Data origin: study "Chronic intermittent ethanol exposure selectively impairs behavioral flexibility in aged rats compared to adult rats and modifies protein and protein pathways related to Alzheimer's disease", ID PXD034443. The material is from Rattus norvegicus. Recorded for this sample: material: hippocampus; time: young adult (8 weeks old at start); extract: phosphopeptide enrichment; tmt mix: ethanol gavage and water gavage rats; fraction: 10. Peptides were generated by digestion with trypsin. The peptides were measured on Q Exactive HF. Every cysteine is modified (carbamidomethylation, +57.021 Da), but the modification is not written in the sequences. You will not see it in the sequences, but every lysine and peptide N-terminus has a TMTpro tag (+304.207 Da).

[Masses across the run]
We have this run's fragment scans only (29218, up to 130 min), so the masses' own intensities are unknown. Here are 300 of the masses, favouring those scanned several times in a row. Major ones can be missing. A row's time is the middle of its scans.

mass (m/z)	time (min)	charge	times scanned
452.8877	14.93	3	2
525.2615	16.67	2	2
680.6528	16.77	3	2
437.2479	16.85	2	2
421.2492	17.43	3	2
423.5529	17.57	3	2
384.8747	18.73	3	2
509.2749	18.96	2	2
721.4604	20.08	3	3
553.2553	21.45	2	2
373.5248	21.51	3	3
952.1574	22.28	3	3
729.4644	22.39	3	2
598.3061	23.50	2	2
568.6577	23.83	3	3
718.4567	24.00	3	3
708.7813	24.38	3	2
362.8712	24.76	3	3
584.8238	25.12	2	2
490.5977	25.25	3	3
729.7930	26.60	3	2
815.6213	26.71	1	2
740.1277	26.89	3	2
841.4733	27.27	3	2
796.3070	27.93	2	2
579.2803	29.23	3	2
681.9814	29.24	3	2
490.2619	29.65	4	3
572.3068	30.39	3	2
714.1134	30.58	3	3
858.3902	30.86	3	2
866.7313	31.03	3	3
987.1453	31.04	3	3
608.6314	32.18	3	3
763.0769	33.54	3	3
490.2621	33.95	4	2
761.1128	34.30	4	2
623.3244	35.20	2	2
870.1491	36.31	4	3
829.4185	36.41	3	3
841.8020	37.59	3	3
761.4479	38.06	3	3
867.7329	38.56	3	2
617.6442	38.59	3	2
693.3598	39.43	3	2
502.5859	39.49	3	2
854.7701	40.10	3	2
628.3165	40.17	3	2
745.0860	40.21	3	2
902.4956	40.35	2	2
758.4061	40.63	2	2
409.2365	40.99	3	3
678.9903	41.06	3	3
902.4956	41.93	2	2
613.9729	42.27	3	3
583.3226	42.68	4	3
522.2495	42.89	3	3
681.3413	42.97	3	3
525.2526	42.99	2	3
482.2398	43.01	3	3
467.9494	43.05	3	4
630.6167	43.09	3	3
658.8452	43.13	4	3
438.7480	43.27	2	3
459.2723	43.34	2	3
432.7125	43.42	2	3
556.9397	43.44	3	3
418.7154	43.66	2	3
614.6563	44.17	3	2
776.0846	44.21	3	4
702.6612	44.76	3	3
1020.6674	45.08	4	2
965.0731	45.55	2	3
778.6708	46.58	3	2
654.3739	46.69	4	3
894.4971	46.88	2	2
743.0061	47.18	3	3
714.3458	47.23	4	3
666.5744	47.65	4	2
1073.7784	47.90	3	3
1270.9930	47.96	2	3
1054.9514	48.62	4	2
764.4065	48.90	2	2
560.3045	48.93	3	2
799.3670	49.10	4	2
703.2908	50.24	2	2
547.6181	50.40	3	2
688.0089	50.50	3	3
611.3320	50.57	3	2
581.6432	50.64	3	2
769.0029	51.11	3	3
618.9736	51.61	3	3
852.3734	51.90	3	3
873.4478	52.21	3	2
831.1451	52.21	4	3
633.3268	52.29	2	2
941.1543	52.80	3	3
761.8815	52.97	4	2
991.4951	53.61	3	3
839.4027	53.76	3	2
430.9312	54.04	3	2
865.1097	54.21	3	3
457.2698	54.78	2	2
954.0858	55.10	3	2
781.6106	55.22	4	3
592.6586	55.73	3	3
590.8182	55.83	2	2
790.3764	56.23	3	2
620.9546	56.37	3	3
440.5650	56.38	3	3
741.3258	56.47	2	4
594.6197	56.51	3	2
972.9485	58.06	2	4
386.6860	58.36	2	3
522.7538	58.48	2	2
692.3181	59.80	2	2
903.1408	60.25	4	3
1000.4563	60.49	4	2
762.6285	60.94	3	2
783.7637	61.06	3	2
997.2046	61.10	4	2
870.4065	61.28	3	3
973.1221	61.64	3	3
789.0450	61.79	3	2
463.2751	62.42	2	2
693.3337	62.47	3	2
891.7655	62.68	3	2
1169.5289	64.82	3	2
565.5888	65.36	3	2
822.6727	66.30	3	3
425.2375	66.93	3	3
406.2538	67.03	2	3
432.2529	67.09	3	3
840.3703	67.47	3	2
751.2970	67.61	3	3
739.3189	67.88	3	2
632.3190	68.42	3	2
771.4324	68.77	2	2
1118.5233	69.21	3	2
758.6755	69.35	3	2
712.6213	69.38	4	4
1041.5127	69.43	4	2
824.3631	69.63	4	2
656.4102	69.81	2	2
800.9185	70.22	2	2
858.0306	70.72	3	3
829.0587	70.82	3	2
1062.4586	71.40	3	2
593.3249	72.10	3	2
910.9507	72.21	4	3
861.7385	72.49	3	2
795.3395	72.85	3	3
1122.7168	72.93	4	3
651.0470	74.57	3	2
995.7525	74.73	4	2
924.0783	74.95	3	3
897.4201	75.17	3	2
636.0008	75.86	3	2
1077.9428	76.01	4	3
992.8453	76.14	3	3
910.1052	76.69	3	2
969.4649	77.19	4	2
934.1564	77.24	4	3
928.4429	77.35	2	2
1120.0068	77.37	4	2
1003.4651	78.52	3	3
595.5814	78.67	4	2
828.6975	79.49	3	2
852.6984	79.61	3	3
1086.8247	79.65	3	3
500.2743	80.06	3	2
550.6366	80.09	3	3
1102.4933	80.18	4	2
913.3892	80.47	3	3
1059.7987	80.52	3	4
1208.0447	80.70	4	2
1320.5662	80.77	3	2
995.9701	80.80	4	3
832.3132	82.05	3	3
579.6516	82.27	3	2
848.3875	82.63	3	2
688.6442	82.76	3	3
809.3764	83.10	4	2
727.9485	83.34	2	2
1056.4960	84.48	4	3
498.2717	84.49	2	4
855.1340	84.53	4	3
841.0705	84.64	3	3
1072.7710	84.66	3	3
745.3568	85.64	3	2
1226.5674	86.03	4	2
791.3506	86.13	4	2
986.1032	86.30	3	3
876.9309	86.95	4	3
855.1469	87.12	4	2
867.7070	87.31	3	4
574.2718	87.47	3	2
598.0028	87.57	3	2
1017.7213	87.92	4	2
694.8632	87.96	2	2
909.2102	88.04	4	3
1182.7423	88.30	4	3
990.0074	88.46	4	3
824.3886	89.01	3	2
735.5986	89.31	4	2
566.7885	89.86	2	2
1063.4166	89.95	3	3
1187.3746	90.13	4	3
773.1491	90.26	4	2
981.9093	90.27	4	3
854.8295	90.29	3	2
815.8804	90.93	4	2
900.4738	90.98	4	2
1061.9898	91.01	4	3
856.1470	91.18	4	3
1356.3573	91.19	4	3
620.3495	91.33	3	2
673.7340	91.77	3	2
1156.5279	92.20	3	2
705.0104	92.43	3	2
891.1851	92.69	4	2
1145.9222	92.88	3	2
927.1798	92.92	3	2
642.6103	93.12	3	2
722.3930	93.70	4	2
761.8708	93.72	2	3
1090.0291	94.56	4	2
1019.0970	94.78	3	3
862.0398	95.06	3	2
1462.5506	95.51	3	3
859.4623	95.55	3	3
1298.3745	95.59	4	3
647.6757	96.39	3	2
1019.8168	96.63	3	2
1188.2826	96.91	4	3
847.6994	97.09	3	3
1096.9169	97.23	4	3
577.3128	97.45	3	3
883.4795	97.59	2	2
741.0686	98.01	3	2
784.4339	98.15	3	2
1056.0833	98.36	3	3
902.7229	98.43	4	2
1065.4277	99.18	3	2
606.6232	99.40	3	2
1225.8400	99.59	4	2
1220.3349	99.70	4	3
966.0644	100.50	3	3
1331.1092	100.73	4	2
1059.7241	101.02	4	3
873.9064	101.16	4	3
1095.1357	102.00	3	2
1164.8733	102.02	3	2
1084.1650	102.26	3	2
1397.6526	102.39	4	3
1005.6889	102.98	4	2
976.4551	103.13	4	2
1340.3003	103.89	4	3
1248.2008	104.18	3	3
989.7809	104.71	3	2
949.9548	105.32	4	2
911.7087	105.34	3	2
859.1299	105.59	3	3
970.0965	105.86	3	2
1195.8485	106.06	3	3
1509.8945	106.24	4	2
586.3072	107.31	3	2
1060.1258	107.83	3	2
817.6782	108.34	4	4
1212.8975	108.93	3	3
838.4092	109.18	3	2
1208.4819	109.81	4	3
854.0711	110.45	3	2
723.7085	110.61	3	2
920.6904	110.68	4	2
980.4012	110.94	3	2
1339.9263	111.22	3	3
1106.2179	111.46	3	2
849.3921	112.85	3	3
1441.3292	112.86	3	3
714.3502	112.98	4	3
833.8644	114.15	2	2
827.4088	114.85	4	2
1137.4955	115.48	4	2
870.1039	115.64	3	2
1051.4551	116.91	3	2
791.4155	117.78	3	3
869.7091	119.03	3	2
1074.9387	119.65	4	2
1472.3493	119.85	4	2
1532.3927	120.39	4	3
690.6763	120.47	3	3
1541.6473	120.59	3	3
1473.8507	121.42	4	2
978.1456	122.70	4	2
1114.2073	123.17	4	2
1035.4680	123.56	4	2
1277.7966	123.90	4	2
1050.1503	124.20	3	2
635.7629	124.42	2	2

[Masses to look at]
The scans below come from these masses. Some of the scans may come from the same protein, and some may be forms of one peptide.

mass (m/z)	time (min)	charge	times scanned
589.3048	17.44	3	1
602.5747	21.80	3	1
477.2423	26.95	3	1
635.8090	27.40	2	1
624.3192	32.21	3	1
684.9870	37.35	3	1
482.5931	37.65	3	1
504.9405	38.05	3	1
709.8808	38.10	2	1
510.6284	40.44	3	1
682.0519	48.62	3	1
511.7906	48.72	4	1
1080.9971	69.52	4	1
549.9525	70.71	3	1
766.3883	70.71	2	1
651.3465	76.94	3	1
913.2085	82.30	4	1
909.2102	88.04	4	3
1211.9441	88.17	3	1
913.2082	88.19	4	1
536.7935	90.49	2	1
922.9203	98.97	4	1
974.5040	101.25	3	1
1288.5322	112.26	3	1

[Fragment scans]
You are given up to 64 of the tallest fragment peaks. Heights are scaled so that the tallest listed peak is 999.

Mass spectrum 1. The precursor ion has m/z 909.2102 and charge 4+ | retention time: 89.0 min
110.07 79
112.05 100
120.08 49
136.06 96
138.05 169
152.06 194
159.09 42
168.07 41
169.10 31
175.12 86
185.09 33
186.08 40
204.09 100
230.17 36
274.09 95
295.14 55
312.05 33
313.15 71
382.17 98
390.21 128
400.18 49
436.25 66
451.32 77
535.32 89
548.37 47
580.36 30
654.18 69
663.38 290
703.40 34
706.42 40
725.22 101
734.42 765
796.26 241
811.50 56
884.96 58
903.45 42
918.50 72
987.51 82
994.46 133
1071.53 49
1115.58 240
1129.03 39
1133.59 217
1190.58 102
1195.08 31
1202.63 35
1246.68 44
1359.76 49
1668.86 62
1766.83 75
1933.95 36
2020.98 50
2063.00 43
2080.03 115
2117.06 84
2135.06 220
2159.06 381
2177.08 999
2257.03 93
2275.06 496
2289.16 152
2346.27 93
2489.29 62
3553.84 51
Identified fragments: 120.08 [immonium F], 169.10 [internal AP], 175.12 [y1], 185.09 [internal PS], 295.14 [internal PSQ-H2O], 313.15 [internal PSQ], 390.21 [y3], 400.18 [internal PSQS], 436.25 [b1], 535.32 [b2], 663.38 [b3], 706.42 [a4], 734.42 [b4], 918.50 [b6], 994.46 [y9], 1115.58 [b8-H2O], 1129.03 [y20-H2O^2+], 1133.59 [b8], 1190.58 [y11], 1246.68 [b9], 1359.76 [b10], 1668.86 [y15-H3PO4], 1766.83 [y15], 2080.03 [y19-H3PO4], 2177.08 [y20-H3PO4], 2257.03 [y20-H2O], 2275.06 [y20], 2346.27 [b19-H3PO4]
First choice: MVQAPSQSLLPPAQDRPRS(ph)PVPSAFSDQSR
Match probability: 90%

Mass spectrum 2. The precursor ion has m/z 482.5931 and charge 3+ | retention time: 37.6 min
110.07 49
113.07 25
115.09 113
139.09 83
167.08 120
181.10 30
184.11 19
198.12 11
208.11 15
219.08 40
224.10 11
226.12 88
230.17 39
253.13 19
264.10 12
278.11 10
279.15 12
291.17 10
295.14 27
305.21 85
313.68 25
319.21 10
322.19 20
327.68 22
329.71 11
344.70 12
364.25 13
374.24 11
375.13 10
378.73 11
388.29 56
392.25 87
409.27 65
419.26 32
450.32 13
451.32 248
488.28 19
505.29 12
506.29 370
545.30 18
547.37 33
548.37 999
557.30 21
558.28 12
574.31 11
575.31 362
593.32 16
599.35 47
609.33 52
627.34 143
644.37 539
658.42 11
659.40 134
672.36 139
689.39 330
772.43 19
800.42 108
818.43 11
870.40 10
Identified fragments: 198.12 [internal PQ-CO], 226.12 [internal PQ], 305.21 [intact tag], 364.25 [a1], 378.73 [y4-NH3^2+], 392.25 [b1], 451.32 [y1], 488.28 [b2-H2O], 506.29 [b2], 548.37 [y2], 575.31 [b3-H3PO4], 658.42 [y3-H2O], 659.40 [y3-NH3], 672.36 [b4-H3PO4], 800.42 [b5-H3PO4]
First choice: SNS(ph)PQPK
Match probability: 99%

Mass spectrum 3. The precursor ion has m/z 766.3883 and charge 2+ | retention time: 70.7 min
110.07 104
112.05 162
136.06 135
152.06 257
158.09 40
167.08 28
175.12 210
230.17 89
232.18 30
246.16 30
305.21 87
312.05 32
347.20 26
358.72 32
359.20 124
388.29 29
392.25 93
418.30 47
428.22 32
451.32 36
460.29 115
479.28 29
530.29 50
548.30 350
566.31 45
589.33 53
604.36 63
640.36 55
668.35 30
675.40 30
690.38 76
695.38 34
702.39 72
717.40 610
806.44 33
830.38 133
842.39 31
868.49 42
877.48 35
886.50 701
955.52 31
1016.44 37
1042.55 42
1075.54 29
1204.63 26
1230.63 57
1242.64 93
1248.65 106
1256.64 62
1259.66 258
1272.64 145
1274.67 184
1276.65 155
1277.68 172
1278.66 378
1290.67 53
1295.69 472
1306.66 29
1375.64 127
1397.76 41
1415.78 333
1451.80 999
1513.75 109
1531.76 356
Identified fragments: 158.09 [y1-NH3], 175.12 [y1], 246.16 [y2], 305.21 [intact tag], 347.20 [y3], 392.25 [b1], 460.29 [y4], 479.28 [b2], 548.30 [b3-H3PO4], 589.33 [y5], 690.38 [y6], 717.40 [parent-H3PO4^2+], 842.39 [b5], 868.49 [y8-H2O], 886.50 [y8], 955.52 [y9-H3PO4], 1042.55 [y10-H3PO4], 1531.76 [parent]
First choice: SSS(ph)PVTELTAR
Match probability: 99%

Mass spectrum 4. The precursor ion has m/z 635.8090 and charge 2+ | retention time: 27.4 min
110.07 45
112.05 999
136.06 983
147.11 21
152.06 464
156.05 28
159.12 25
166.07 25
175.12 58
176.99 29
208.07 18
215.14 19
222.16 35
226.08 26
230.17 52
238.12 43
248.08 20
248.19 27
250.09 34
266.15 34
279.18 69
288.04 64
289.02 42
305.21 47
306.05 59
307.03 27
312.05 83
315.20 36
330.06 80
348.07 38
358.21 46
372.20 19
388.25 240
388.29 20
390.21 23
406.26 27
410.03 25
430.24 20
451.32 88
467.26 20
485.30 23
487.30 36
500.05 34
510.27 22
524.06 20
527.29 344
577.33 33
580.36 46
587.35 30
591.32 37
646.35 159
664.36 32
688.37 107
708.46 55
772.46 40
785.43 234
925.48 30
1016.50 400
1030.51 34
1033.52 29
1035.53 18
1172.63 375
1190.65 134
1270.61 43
Identified fragments: 175.12 [y1], 305.21 [intact tag], 430.24 [y4], 510.27 [y5-NH3], 527.29 [y5], 577.33 [b4], 646.35 [b5-H3PO4], 1270.61 [parent]
First choice: SGAGS(ph)PPGTR
Match probability: 90%

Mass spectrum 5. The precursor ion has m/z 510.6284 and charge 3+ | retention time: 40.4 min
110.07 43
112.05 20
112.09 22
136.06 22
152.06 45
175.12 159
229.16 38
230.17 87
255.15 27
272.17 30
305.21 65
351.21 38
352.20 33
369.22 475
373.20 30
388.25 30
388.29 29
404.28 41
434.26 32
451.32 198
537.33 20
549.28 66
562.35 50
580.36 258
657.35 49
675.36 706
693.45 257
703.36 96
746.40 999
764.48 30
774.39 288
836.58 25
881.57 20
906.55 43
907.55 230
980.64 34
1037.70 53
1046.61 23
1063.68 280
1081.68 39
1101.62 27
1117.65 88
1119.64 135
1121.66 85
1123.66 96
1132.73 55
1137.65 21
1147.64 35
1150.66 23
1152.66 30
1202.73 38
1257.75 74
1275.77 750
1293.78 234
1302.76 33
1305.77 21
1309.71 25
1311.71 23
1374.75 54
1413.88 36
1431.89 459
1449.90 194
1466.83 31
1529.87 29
Identified fragments: 112.09 [immonium R-NH3], 175.12 [y1], 255.15 [y2-NH3], 272.17 [y2], 305.21 [intact tag], 351.21 [y3-H2O], 352.20 [y3-NH3], 369.22 [y3], 404.28 [b1], 836.58 [b2], 980.64 [b4], 1063.68 [b5-H3PO4], 1529.87 [parent]
First choice: VKSGT(ph)PPR
Match probability: 70%
Also possible: VKS(ph)GTPPR, probability 15%

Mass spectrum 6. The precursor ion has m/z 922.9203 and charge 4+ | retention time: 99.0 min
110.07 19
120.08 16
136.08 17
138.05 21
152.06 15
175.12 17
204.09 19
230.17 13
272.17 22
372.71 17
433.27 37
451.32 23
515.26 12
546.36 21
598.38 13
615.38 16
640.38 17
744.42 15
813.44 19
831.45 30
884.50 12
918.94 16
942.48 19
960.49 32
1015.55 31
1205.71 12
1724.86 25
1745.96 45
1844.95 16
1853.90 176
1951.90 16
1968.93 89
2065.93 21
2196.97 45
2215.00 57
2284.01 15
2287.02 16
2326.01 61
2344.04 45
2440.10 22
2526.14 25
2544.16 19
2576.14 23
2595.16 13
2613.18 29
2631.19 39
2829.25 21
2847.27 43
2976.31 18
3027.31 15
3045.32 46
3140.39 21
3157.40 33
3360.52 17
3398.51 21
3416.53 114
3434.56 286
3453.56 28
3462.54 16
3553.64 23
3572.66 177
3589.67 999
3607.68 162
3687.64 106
Identified fragments: 120.08 [immonium F], 136.08 [immonium Y], 175.12 [y1], 272.17 [y2], 433.27 [b1], 546.36 [b2], 598.38 [y5], 615.38 [b3-H3PO4], 744.42 [b4-H3PO4], 831.45 [b5-H3PO4], 884.50 [y8], 918.94 [y15-NH3^2+], 960.49 [b6-H3PO4], 1015.55 [y9], 1724.86 [y14], 1853.90 [y15], 1951.90 [y16-NH3], 1968.93 [y16], 2065.93 [y17-H2O], 2196.97 [y18-H2O], 2215.00 [y18], 2326.01 [y19-H2O], 2344.04 [y19], 2440.10 [y20-NH3], 2526.14 [y21-H2O], 2544.16 [y21], 2576.14 [b19-H3PO4], 2613.18 [y22-H2O], 2631.19 [y22], 2829.25 [y24-H2O], 2847.27 [y24], 2976.31 [y25], 3045.32 [y26-H3PO4]
First choice: QLS(ph)ESESSLEMDDERYFNEMSAQGLRPR
Match probability: 95%

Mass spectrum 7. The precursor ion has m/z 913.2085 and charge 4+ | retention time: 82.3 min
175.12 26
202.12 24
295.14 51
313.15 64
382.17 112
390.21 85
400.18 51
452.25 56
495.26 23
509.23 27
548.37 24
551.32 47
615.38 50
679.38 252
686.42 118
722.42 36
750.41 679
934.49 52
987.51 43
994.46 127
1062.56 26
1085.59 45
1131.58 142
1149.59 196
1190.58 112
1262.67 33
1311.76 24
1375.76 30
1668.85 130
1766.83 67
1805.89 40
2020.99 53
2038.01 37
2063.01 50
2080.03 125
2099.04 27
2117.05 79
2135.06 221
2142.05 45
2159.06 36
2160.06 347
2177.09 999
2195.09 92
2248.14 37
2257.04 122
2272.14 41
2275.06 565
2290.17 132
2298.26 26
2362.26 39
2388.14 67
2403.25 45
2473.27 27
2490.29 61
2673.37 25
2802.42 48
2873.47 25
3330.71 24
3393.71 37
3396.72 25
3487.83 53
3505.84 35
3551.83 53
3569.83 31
Relative to scan 1, this peptide measures about 15.99 Da heavier. Recurring here: that scan's y1, y3, y9, y11, y15 and y20. Moved by the same mass: that scan's b1 to 452.25, b2 to 551.32, b3 to 679.38, b4 to 750.41, b6 to 934.49.
Identified fragments: 175.12 [y1], 295.14 [internal PSQ-H2O], 313.15 [internal PSQ], 390.21 [y3], 400.18 [internal PSQS], 452.25 [b1], 509.23 [internal PPAQD], 551.32 [b2], 615.38 [b3-CH4SO], 679.38 [b3], 686.42 [b4-CH4SO], 722.42 [a4], 750.41 [b4], 934.49 [b6], 994.46 [y9], 1062.56 [b7], 1085.59 [b8-CH4SO], 1131.58 [b8-H2O], 1149.59 [b8], 1190.58 [y11], 1262.67 [b9], 1311.76 [b10-CH4SO], 1375.76 [b10], 1668.85 [y15-H3PO4], 1766.83 [y15], 2080.03 [y19-H3PO4], 2177.09 [y20-H3PO4], 2257.04 [y20-H2O], 2275.06 [y20], 2290.17 [y21-H3PO4], 2362.26 [b19-H3PO4], 2388.14 [y21], 2403.25 [y22-H3PO4], 2490.29 [y23-H3PO4], 2802.42 [y26-H3PO4], 2873.47 [y27-H3PO4]
First choice: M(ox)VQAPSQSLLPPAQDRPRS(ph)PVPSAFSDQSR
Match probability: 99%

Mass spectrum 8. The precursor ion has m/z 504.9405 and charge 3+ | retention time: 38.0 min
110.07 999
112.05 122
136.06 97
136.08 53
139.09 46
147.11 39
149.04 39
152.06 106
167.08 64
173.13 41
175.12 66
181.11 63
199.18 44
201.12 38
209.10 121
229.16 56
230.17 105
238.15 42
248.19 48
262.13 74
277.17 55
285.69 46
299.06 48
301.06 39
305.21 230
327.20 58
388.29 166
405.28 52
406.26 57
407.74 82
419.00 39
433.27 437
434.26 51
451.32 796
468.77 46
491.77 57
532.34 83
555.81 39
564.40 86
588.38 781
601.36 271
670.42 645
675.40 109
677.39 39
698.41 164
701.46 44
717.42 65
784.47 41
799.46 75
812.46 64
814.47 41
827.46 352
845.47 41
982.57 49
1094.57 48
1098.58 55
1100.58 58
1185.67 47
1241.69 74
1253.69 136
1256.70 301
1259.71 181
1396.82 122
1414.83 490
Identified fragments: 110.07 [immonium H], 305.21 [intact tag], 405.28 [a1], 407.74 [y4^2+], 433.27 [b1], 451.32 [y1], 532.34 [b2], 588.38 [y2], 601.36 [b3-H3PO4], 698.41 [b4-H3PO4], 717.42 [y3], 814.47 [y4], 827.46 [b5-H3PO4], 982.57 [y6-H3PO4]
First choice: QVS(ph)PEHK
Match probability: 99%

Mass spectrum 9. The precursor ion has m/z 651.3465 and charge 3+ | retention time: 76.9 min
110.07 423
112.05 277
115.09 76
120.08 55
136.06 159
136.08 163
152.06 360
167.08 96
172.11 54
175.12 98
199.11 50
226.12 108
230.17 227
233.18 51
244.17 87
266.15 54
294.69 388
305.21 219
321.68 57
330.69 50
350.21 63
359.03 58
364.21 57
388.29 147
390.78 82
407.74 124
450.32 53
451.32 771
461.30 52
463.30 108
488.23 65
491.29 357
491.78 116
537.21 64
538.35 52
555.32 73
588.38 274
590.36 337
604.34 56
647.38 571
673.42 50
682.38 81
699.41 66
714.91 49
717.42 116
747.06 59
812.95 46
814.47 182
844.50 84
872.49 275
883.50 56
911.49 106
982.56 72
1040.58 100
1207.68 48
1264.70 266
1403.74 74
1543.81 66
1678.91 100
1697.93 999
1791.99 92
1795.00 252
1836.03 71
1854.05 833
Against scan 8, this peptide measures about 439.22 Da heavier. The peaks in common include that scan's y1, y2, y3, y4 and y4^2+. Moved by the same mass: scan 8's b1 to 872.49 (b5 here).
Identified fragments: 110.07 [immonium H], 226.12 [internal PQ], 294.69 [y2^2+], 305.21 [intact tag], 350.21 [y3-H2O^2+], 407.74 [y4^2+], 451.32 [y1], 463.30 [a1], 491.29 [b1], 491.78 [y6-H3PO4^2+], 588.38 [y2], 590.36 [b2], 604.34 [y8-H3PO4^2+], 647.38 [b3], 682.38 [y10-H3PO4^2+], 699.41 [y3-H2O], 717.42 [y3], 814.47 [y4], 844.50 [a5], 872.49 [b5], 883.50 [y5-H3PO4], 982.56 [y6-H3PO4], 1040.58 [b7-H3PO4], 1207.68 [y8-H3PO4], 1264.70 [y9-H3PO4], 1403.74 [b10-H3PO4]
First choice: WVGPQVS(ph)PEHK
Match probability: 99%

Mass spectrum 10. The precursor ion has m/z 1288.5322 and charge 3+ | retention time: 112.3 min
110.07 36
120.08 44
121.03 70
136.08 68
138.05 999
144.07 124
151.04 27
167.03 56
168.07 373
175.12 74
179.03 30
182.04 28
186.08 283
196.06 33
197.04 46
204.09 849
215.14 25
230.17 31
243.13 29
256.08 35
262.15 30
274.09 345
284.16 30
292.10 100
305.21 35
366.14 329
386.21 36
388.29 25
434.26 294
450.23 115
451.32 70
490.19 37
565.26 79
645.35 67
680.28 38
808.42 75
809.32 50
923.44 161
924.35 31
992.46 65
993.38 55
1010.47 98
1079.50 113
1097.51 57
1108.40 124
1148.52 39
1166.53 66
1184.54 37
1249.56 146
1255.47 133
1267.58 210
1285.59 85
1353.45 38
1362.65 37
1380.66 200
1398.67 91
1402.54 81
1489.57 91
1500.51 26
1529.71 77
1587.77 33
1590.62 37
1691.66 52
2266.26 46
Identified fragments: 120.08 [immonium F], 136.08 [immonium Y], 175.12 [y1], 262.15 [y2], 305.21 [intact tag], 434.26 [b1], 450.23 [y4], 490.19 [internal PGGYD], 565.26 [y5], 645.35 [b4], 680.28 [y6], 808.42 [b5], 809.32 [y7], 923.44 [b6], 924.35 [y8], 992.46 [b7-H2O], 993.38 [y9-H3PO4], 1010.47 [b7], 1079.50 [b8-H2O], 1097.51 [b8], 1108.40 [y10-H3PO4], 1166.53 [b9-H2O], 1184.54 [b9], 1255.47 [y11-H3PO4], 1267.58 [b10-H2O], 1285.59 [b10], 1353.45 [y11], 1380.66 [b11-H2O], 1398.67 [b11], 1402.54 [y12-H3PO4], 1489.57 [y13-H3PO4], 1500.51 [y12], 1529.71 [b12], 1590.62 [y14-H3PO4], 1691.66 [y15-H3PO4]
First choice: EPGGYDSSSTLMSSELETTSFFDS(ph)DEDDSTSR
Match probability: 99%

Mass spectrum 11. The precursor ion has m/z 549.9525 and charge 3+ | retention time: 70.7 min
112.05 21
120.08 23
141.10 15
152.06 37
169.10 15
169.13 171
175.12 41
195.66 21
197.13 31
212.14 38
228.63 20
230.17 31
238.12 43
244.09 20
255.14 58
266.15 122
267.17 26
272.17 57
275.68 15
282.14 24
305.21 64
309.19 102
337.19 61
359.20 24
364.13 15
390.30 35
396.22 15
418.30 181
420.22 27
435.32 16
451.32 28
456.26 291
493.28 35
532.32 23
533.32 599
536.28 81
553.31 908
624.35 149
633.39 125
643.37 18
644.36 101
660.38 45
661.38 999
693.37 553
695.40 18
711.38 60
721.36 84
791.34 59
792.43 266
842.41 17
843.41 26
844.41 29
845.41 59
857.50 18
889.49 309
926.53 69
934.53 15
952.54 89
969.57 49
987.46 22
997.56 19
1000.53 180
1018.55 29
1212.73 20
Identified fragments: 141.10 [internal AP-CO], 169.10 [internal AP], 169.13 [internal PV-CO], 175.12 [y1], 197.13 [internal PV], 228.63 [y4^2+], 244.09 [internal DQ], 255.14 [y2-NH3], 266.15 [internal APP], 272.17 [y2], 282.14 [internal PPS], 305.21 [intact tag], 359.20 [y3], 364.13 [internal PVS(ph)], 390.30 [a1], 418.30 [b1], 456.26 [y4], 533.32 [b2], 536.28 [y5-NH3], 553.31 [y5], 624.35 [y6], 633.39 [a3], 643.37 [b3-H2O], 644.36 [b3-NH3], 661.38 [b3], 693.37 [y7-H3PO4], 791.34 [y7], 792.43 [y8-H3PO4], 857.50 [b5], 889.49 [y9-H3PO4], 926.53 [b6-H3PO4], 987.46 [y9], 997.56 [b7-H3PO4]
First choice: LDQPVS(ph)APPSPR
Match probability: 99%

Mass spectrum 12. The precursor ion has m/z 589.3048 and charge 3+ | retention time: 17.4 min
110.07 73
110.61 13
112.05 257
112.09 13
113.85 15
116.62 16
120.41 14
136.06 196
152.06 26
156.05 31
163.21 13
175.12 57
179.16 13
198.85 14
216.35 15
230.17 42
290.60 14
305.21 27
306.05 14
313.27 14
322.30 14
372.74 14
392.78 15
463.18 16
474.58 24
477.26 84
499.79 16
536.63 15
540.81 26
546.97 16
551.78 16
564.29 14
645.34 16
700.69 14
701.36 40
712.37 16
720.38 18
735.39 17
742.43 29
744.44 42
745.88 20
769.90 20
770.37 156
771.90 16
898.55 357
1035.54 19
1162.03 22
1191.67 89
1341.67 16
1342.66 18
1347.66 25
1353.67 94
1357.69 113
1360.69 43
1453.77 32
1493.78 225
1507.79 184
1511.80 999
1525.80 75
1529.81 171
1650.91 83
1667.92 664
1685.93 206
Identified fragments: 110.07 [immonium H], 112.09 [immonium R-NH3], 175.12 [y1], 305.21 [intact tag], 372.74 [y3^2+], 477.26 [b2], 564.29 [b3], 701.36 [b4], 770.37 [b5-H3PO4], 898.55 [y5], 1191.67 [y8-H3PO4]
First choice: GDSHS(ph)PGHKR
Match probability: 99%

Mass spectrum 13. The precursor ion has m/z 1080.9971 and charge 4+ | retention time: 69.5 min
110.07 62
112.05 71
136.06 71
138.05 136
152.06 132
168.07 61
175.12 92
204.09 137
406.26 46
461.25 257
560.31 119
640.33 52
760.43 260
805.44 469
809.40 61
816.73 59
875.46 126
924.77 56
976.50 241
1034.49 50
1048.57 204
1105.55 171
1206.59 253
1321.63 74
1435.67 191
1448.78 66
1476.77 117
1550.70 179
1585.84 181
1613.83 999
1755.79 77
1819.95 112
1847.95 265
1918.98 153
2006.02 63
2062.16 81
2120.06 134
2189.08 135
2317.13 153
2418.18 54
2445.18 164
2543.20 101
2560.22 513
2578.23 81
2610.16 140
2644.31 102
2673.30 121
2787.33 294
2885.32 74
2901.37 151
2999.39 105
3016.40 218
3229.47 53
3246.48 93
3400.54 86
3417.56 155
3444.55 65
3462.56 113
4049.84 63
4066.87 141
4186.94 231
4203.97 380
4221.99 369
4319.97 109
Identified fragments: 110.07 [immonium H], 175.12 [y1], 406.26 [b1], 461.25 [y4], 560.31 [y5], 640.33 [b16^3+], 760.43 [y7], 805.44 [b6], 875.46 [y8], 976.50 [y9], 1048.57 [b8], 1105.55 [y10], 1206.59 [y11], 1321.63 [y12], 1435.67 [y13], 1448.78 [a12], 1476.77 [b12], 1550.70 [y14], 1585.84 [a13], 1613.83 [b13], 1819.95 [a15], 1847.95 [b15], 1918.98 [b16], 2006.02 [b17], 2120.06 [b19], 2189.08 [b20-H3PO4], 2317.13 [b21-H3PO4], 2560.22 [b23-H3PO4], 2610.16 [y25-H3PO4], 2673.30 [b24-H3PO4]
First choice: TGGIGDSRPPSFHPHASGGS(ph)QENLDNDTETDSLVSAQR
Match probability: 95%
Also possible: TGGIGDSRPPSFHPHAS(ph)GGSQENLDNDTETDSLVSAQR, probability 5%

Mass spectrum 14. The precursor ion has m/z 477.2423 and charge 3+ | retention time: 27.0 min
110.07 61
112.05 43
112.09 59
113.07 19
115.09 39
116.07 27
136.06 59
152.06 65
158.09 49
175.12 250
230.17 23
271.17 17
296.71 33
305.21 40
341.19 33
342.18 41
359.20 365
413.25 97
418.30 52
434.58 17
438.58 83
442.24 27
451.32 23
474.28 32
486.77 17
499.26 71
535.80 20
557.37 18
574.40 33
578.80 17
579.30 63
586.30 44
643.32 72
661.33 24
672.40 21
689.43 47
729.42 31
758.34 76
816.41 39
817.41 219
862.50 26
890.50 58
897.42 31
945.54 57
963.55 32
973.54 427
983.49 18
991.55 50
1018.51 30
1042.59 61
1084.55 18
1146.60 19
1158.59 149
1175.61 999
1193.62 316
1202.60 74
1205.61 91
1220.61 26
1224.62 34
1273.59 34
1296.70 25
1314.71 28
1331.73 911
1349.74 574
Identified fragments: 112.09 [immonium R-NH3], 158.09 [y1-NH3], 175.12 [y1], 305.21 [intact tag], 341.19 [y3-H2O], 342.18 [y3-NH3], 359.20 [y3], 418.30 [b1], 442.24 [y4-H3PO4], 499.26 [y5-H3PO4], 535.80 [b8-H3PO4^2+], 557.37 [b2-NH3], 574.40 [b2], 586.30 [y6-H3PO4], 643.32 [y7-H3PO4], 672.40 [b3-NH3], 689.43 [b3], 729.42 [b4-NH3], 758.34 [y8-H3PO4], 862.50 [a6], 890.50 [b6], 973.54 [b7-H3PO4]
First choice: LRDGSGT(ph)PSR
Match probability: 99%

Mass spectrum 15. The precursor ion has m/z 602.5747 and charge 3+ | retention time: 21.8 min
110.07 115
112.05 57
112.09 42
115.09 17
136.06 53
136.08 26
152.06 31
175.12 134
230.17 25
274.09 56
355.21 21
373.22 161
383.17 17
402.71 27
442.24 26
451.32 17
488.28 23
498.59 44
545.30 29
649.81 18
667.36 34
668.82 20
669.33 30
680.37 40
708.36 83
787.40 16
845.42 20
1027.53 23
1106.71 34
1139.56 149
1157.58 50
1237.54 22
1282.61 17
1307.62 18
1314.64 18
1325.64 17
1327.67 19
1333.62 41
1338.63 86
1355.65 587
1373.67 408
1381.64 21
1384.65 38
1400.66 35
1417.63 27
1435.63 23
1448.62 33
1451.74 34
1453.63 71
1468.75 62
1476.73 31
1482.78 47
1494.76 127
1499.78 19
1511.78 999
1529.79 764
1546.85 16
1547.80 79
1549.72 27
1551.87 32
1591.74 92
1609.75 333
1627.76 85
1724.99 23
Identified fragments: 110.07 [immonium H], 112.09 [immonium R-NH3], 136.08 [immonium Y], 175.12 [y1], 355.21 [y3-H2O], 373.22 [y3], 383.17 [y6-H3PO4^2+], 442.24 [y4-H3PO4], 488.28 [b3-H3PO4], 545.30 [b4-H3PO4], 708.36 [b5-H3PO4], 845.42 [b6-H3PO4]
First choice: GGS(ph)GYHS(ph)RS(ph)PTR
Match probability: 80%

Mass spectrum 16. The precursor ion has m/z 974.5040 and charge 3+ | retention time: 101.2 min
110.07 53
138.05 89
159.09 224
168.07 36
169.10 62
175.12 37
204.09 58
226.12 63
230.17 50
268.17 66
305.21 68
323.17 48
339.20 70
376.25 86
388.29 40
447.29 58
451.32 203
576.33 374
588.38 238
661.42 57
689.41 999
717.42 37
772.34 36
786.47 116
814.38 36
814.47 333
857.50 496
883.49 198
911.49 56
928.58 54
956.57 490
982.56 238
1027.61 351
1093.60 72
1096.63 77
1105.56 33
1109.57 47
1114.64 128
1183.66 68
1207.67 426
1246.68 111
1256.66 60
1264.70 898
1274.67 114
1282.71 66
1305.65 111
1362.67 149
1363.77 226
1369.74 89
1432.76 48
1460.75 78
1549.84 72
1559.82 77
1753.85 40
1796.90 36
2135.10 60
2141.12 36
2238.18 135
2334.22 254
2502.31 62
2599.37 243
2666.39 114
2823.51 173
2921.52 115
Compared with scan 9, this peptide measures about 969.47 Da heavier. Recurring here: that scan's y1, y2, y3 and y4. Shifted by that mass: scan 9's b1 to 1460.75 (b11 here), b2 to 1559.82 (b12 here).
Identified fragments: 110.07 [immonium H], 159.09 [immonium W], 169.10 [internal PA], 226.12 [internal PQ], 268.17 [internal PAV], 305.21 [intact tag], 339.20 [internal PAVA], 376.25 [b1], 447.29 [b2], 451.32 [y1], 576.33 [b3], 588.38 [y2], 661.42 [a4], 689.41 [b4], 717.42 [y3], 786.47 [b5], 814.47 [y4], 857.50 [b6], 883.49 [y5-H3PO4], 928.58 [a7], 956.57 [b7], 982.56 [y6-H3PO4], 1027.61 [b8], 1096.63 [b9-H2O], 1114.64 [b9], 1207.67 [y8-H3PO4], 1246.68 [a10], 1256.66 [b10-H2O], 1264.70 [y9-H3PO4], 1274.67 [b10], 1305.65 [y8], 1362.67 [y9], 1363.77 [y10-H3PO4], 1432.76 [a11], 1460.75 [b11], 1549.84 [y11-H3PO4], 1559.82 [b12], 1796.90 [y13-H3PO4], 2135.10 [y17-H3PO4]
First choice: AAEIPAVASCWVGPQVS(ph)PEHK
Match probability: 99%

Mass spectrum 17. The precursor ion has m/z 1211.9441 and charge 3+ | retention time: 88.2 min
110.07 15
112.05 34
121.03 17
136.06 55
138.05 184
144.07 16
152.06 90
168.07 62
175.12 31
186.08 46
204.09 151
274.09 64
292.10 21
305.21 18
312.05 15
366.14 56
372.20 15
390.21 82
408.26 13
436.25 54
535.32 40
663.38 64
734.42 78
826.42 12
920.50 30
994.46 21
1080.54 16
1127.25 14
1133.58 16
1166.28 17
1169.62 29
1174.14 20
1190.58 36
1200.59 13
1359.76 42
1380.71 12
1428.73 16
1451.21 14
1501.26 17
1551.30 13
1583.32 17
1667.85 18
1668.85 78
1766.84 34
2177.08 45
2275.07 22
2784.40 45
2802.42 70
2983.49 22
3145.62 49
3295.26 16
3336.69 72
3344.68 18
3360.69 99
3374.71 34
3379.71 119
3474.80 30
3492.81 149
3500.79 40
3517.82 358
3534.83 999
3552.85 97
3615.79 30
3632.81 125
The same neutral mass as scan 1, in a different charge state. Recurring here: that scan's b4, b10, y1, y3, y9, y11, y15 and y20.
Identified fragments: 175.12 [y1], 305.21 [intact tag], 372.20 [y3-H2O], 390.21 [y3], 408.26 [a1], 436.25 [b1], 535.32 [b2], 663.38 [b3], 734.42 [b4], 994.46 [y9], 1190.58 [y11], 1359.76 [b10], 1501.26 [y28-H3PO4^2+], 1668.85 [y15-H3PO4], 1766.84 [y15], 2177.08 [y20-H3PO4], 2275.07 [y20], 2802.42 [y26-H3PO4]
First choice: MVQAPSQSLLPPAQDRPRS(ph)PVPSAFSDQSR
Match probability: 90%

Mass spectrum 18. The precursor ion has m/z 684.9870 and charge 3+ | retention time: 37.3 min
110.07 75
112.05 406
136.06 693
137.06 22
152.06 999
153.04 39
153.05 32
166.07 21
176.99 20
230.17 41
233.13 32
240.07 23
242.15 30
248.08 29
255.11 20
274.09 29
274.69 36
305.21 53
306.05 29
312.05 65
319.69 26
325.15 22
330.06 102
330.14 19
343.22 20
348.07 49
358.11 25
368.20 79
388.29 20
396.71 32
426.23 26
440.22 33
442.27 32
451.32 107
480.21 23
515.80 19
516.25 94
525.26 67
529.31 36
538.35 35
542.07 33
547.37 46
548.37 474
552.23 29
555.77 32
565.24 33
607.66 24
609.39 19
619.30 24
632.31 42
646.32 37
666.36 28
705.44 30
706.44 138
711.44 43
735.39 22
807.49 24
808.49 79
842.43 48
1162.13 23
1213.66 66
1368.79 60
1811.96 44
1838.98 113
Identified fragments: 110.07 [immonium H], 274.69 [y2^2+], 305.21 [intact tag], 368.20 [b4-H3PO4^2+], 396.71 [b5-H3PO4^2+], 440.22 [b6-H3PO4^2+], 442.27 [b1], 451.32 [y1], 480.21 [b6-H2O^2+], 529.31 [b2], 548.37 [y2], 666.36 [b3], 711.44 [y3], 735.39 [b4-H3PO4], 808.49 [y4]
First choice: HSHS(ph)GSTS(ph)PYPK
Match probability: 65%
Also possible: HSHS(ph)GS(ph)TSPYPK, probability 20%; HSHS(ph)GST(ph)SPYPK, probability 10%

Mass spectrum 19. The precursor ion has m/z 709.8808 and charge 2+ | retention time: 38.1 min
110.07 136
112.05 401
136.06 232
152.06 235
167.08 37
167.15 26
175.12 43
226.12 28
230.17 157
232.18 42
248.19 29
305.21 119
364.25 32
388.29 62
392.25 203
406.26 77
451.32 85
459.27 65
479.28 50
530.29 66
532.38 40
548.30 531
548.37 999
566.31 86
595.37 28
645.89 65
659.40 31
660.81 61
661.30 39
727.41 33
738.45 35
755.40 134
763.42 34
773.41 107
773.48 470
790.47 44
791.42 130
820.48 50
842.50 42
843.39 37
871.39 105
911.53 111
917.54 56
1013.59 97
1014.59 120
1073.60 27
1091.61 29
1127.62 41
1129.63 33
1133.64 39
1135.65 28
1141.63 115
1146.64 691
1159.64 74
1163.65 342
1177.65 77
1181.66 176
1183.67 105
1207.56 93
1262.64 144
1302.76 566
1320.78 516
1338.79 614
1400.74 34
Identified fragments: 305.21 [intact tag], 364.25 [a1], 392.25 [b1], 451.32 [y1], 479.28 [b2], 548.30 [b3-H3PO4], 548.37 [y2], 659.40 [y3-NH3], 773.41 [b5-H3PO4], 773.48 [y4], 842.50 [y5-H3PO4], 843.39 [a5], 871.39 [b5]
First choice: SSS(ph)PQPK
Match probability: 99%

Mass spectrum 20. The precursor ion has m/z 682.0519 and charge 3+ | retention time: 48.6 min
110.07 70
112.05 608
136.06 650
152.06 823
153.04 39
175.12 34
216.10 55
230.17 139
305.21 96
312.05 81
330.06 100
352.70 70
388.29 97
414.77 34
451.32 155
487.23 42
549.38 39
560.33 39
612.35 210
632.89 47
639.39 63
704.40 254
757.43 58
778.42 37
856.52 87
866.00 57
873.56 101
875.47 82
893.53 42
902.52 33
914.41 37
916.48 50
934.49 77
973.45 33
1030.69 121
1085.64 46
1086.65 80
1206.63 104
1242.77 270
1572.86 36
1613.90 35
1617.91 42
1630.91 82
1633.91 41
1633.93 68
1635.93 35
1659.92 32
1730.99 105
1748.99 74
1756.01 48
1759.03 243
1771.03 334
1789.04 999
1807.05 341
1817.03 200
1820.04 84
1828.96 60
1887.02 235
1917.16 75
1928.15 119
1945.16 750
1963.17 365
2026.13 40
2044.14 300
Identified fragments: 305.21 [intact tag], 352.70 [b4-H3PO4^2+], 451.32 [y1], 704.40 [b4-H3PO4], 916.48 [b6-H3PO4], 1030.69 [y3], 1242.77 [y5], 2044.14 [parent]
First choice: RSSS(ph)PDKFK
Match probability: 55%
Also possible: RS(ph)SSPDKFK, probability 25%; RSS(ph)SPDKFK, probability 10%

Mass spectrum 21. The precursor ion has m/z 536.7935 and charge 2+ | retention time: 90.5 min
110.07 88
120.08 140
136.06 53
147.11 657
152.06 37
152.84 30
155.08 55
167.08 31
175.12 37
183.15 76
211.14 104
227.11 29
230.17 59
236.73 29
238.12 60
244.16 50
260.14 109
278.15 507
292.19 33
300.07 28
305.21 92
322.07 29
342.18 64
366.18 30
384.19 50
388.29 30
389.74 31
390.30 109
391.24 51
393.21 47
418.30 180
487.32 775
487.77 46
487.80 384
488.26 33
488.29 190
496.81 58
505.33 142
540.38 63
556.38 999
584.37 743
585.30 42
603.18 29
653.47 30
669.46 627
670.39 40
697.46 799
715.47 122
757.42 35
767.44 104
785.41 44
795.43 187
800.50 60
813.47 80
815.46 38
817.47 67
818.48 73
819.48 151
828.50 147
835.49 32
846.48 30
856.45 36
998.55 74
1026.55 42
Identified fragments: -
First choice: unassigned

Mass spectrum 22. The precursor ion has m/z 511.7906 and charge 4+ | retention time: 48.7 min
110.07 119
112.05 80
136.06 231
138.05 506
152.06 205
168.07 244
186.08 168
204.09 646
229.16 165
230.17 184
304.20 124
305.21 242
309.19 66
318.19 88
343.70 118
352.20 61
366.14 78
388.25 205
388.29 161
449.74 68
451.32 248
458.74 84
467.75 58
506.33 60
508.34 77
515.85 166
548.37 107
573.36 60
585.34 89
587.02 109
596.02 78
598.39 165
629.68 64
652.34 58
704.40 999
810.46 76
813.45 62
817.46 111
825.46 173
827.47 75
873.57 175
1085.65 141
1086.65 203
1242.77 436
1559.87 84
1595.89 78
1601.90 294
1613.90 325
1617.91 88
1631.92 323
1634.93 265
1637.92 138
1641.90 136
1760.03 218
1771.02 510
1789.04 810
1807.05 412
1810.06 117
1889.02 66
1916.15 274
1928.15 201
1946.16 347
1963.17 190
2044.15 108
Identified fragments: 305.21 [intact tag], 309.19 [b3-H2O^2+], 318.19 [b3^2+], 451.32 [y1], 458.74 [b6-H3PO4^2+], 515.85 [y3^2+], 573.36 [y4^2+], 598.39 [y2], 704.40 [b4-H3PO4], 1242.77 [y5], 2044.15 [parent]
First choice: RSSS(ph)PDKFK
Match probability: 70%
Also possible: RSS(ph)SPDKFK, probability 15%; RS(ph)SSPDKFK, probability 10%

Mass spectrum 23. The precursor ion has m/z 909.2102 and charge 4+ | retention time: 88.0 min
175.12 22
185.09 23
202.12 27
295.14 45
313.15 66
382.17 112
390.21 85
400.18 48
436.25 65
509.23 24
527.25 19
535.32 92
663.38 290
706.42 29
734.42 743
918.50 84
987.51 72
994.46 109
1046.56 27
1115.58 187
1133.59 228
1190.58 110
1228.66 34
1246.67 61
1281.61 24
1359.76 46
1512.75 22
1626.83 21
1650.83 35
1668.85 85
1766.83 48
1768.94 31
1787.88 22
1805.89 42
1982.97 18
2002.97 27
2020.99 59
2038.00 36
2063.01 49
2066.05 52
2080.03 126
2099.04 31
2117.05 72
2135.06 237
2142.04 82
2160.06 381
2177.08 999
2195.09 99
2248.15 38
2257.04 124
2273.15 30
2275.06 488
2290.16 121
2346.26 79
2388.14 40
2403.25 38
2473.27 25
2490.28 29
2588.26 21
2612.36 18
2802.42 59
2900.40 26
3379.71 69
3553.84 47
Same precursor as scan 1. Recurring here: scan 1's b9, b10, y1, y3, y9, y11, y15 and y20.
Identified fragments: 175.12 [y1], 185.09 [internal PS], 295.14 [internal PSQ-H2O], 313.15 [internal PSQ], 390.21 [y3], 400.18 [internal PSQS], 436.25 [b1], 509.23 [internal PPAQD], 535.32 [b2], 663.38 [b3], 706.42 [a4], 734.42 [b4], 918.50 [b6], 994.46 [y9], 1046.56 [b7], 1115.58 [b8-H2O], 1133.59 [b8], 1190.58 [y11], 1228.66 [b9-H2O], 1246.67 [b9], 1359.76 [b10], 1512.75 [y14-H3PO4], 1668.85 [y15-H3PO4], 1766.83 [y15], 1982.97 [y18-H3PO4], 2080.03 [y19-H3PO4], 2177.08 [y20-H3PO4], 2257.04 [y20-H2O], 2275.06 [y20], 2290.16 [y21-H3PO4], 2346.26 [b19-H3PO4], 2388.14 [y21], 2403.25 [y22-H3PO4], 2490.28 [y23-H3PO4], 2588.26 [y23], 2802.42 [y26-H3PO4], 2900.40 [y26]
First choice: MVQAPSQSLLPPAQDRPRS(ph)PVPSAFSDQSR
Match probability: 99%

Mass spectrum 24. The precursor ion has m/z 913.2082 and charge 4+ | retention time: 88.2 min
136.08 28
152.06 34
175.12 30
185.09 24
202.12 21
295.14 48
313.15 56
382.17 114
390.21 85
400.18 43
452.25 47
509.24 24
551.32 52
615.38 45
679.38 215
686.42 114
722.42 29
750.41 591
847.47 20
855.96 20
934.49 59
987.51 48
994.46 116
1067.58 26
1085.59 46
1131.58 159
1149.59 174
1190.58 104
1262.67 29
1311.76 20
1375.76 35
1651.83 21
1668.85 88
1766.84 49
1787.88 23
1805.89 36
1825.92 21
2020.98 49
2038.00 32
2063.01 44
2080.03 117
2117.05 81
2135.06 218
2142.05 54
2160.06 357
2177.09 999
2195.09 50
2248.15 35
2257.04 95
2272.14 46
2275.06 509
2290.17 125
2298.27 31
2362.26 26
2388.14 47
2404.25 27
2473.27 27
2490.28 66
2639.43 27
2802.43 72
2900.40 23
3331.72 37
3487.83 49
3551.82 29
The same precursor as scan 7, but 6 min later. Recurring here: scan 7's b10, y1, y3, y9, y11, y15, y20 and y21.
Identified fragments: 175.12 [y1], 185.09 [internal PS], 295.14 [internal PSQ-H2O], 313.15 [internal PSQ], 390.21 [y3], 400.18 [internal PSQS], 452.25 [b1], 509.24 [internal PPAQD], 551.32 [b2], 615.38 [b3-CH4SO], 679.38 [b3], 686.42 [b4-CH4SO], 722.42 [a4], 750.41 [b4], 847.47 [b5], 934.49 [b6], 994.46 [y9], 1085.59 [b8-CH4SO], 1131.58 [b8-H2O], 1149.59 [b8], 1190.58 [y11], 1262.67 [b9], 1311.76 [b10-CH4SO], 1375.76 [b10], 1668.85 [y15-H3PO4], 1766.84 [y15], 2080.03 [y19-H3PO4], 2177.09 [y20-H3PO4], 2257.04 [y20-H2O], 2275.06 [y20], 2290.17 [y21-H3PO4], 2362.26 [b19-H3PO4], 2388.14 [y21], 2490.28 [y23-H3PO4], 2802.43 [y26-H3PO4], 2900.40 [y26]
First choice: M(ox)VQAPSQSLLPPAQDRPRS(ph)PVPSAFSDQSR
Match probability: 99%

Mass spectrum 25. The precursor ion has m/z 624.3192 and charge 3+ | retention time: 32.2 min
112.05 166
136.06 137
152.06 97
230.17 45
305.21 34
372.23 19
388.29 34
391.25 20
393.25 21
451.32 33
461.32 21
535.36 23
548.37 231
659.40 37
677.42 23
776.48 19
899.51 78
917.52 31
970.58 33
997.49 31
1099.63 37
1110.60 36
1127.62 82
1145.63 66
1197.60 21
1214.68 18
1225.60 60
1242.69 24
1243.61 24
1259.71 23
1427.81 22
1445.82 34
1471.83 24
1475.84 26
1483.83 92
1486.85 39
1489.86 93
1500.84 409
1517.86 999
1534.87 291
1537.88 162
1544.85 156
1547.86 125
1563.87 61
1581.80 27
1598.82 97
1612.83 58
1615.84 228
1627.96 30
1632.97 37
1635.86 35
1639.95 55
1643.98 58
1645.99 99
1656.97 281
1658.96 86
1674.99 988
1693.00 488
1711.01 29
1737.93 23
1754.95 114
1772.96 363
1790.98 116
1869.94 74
Identified fragments: 305.21 [intact tag], 372.23 [b4-H3PO4^2+], 451.32 [y1], 461.32 [b1], 548.37 [y2], 659.40 [y3-H2O], 677.42 [y3], 776.48 [y4], 997.49 [b6-H3PO4], 1225.60 [b8-H3PO4]
First choice: RGS(ph)RSS(ph)VEPK
Match probability: 45%
Also possible: RGS(ph)RS(ph)SVEPK, probability 40%

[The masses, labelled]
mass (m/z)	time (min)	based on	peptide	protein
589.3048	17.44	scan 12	GDSHS(ph)PGHKR	Srrm2
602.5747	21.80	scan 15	GGS(ph)GYHS(ph)RS(ph)PTR (uncertain)	Srrm2, if the peptide is right
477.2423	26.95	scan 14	LRDGSGT(ph)PSR	Srrm2
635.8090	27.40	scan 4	SGAGS(ph)PPGTR	Srrm2
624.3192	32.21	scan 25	RGS(ph)RSS(ph)VEPK (site uncertain)	Srrm2
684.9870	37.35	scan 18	HSHS(ph)GSTS(ph)PYPK (site uncertain)	Srrm2
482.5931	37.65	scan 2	SNS(ph)PQPK	Srrm2
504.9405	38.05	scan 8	QVS(ph)PEHK	Srrm2
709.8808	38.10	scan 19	SSS(ph)PQPK	Srrm2
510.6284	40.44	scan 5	VKSGT(ph)PPR (site uncertain)	Srrm2
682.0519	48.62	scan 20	RSSS(ph)PDKFK (site uncertain)	Ccdc6
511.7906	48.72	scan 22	RSSS(ph)PDKFK (site uncertain)	Ccdc6
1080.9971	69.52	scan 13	TGGIGDSRPPSFHPHASGGS(ph)QENLDNDTETDSLVSAQR (site uncertain)	Dvl3
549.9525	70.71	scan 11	LDQPVS(ph)APPSPR	Ccdc6
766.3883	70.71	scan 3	SSS(ph)PVTELTAR	Srrm2
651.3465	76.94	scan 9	WVGPQVS(ph)PEHK	Srrm2
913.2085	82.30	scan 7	M(ox)VQAPSQSLLPPAQDRPRS(ph)PVPSAFSDQSR	Srrm2
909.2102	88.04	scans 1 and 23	MVQAPSQSLLPPAQDRPRS(ph)PVPSAFSDQSR	Srrm2
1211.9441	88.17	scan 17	MVQAPSQSLLPPAQDRPRS(ph)PVPSAFSDQSR	Srrm2
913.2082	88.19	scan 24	M(ox)VQAPSQSLLPPAQDRPRS(ph)PVPSAFSDQSR	Srrm2
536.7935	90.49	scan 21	unknown	-
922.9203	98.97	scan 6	QLS(ph)ESESSLEMDDERYFNEMSAQGLRPR	Ccdc6
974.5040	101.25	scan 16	AAEIPAVASCWVGPQVS(ph)PEHK	Srrm2
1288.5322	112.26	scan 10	EPGGYDSSSTLMSSELETTSFFDS(ph)DEDDSTSR	Dvl3

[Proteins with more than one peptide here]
- Scans 1, 2, 3, 4, 5, 7, 8, 9, 12, 14, 16, 17, 18, 19, 23, 24 and 25: 13 peptides of Serine/arginine repetitive matrix 2 (Srrm2, A0A8I6A2Y2). These scans cover residues 811-825, 885-891, 959-970, 1068-1078, 1177-1186, 1255-1275, 1406-1415, 1629-1638, 2389-2418 and 2680-2689 of its 2707 residues. Scan 15 may belong here too.
- Scans 6, 11, 20 and 22: 3 peptides of Coiled-coil domain containing 6 (Ccdc6, D4AEK9). These scans cover residues 228-239, 314-341 and 409-417 of its 470 residues.
- Scans 10 and 13: 2 peptides of Dishevelled segment polarity protein 3 (Dvl3, A0A8I6GKX7). These scans cover residues 111-148 and 174-205 of its 727 residues.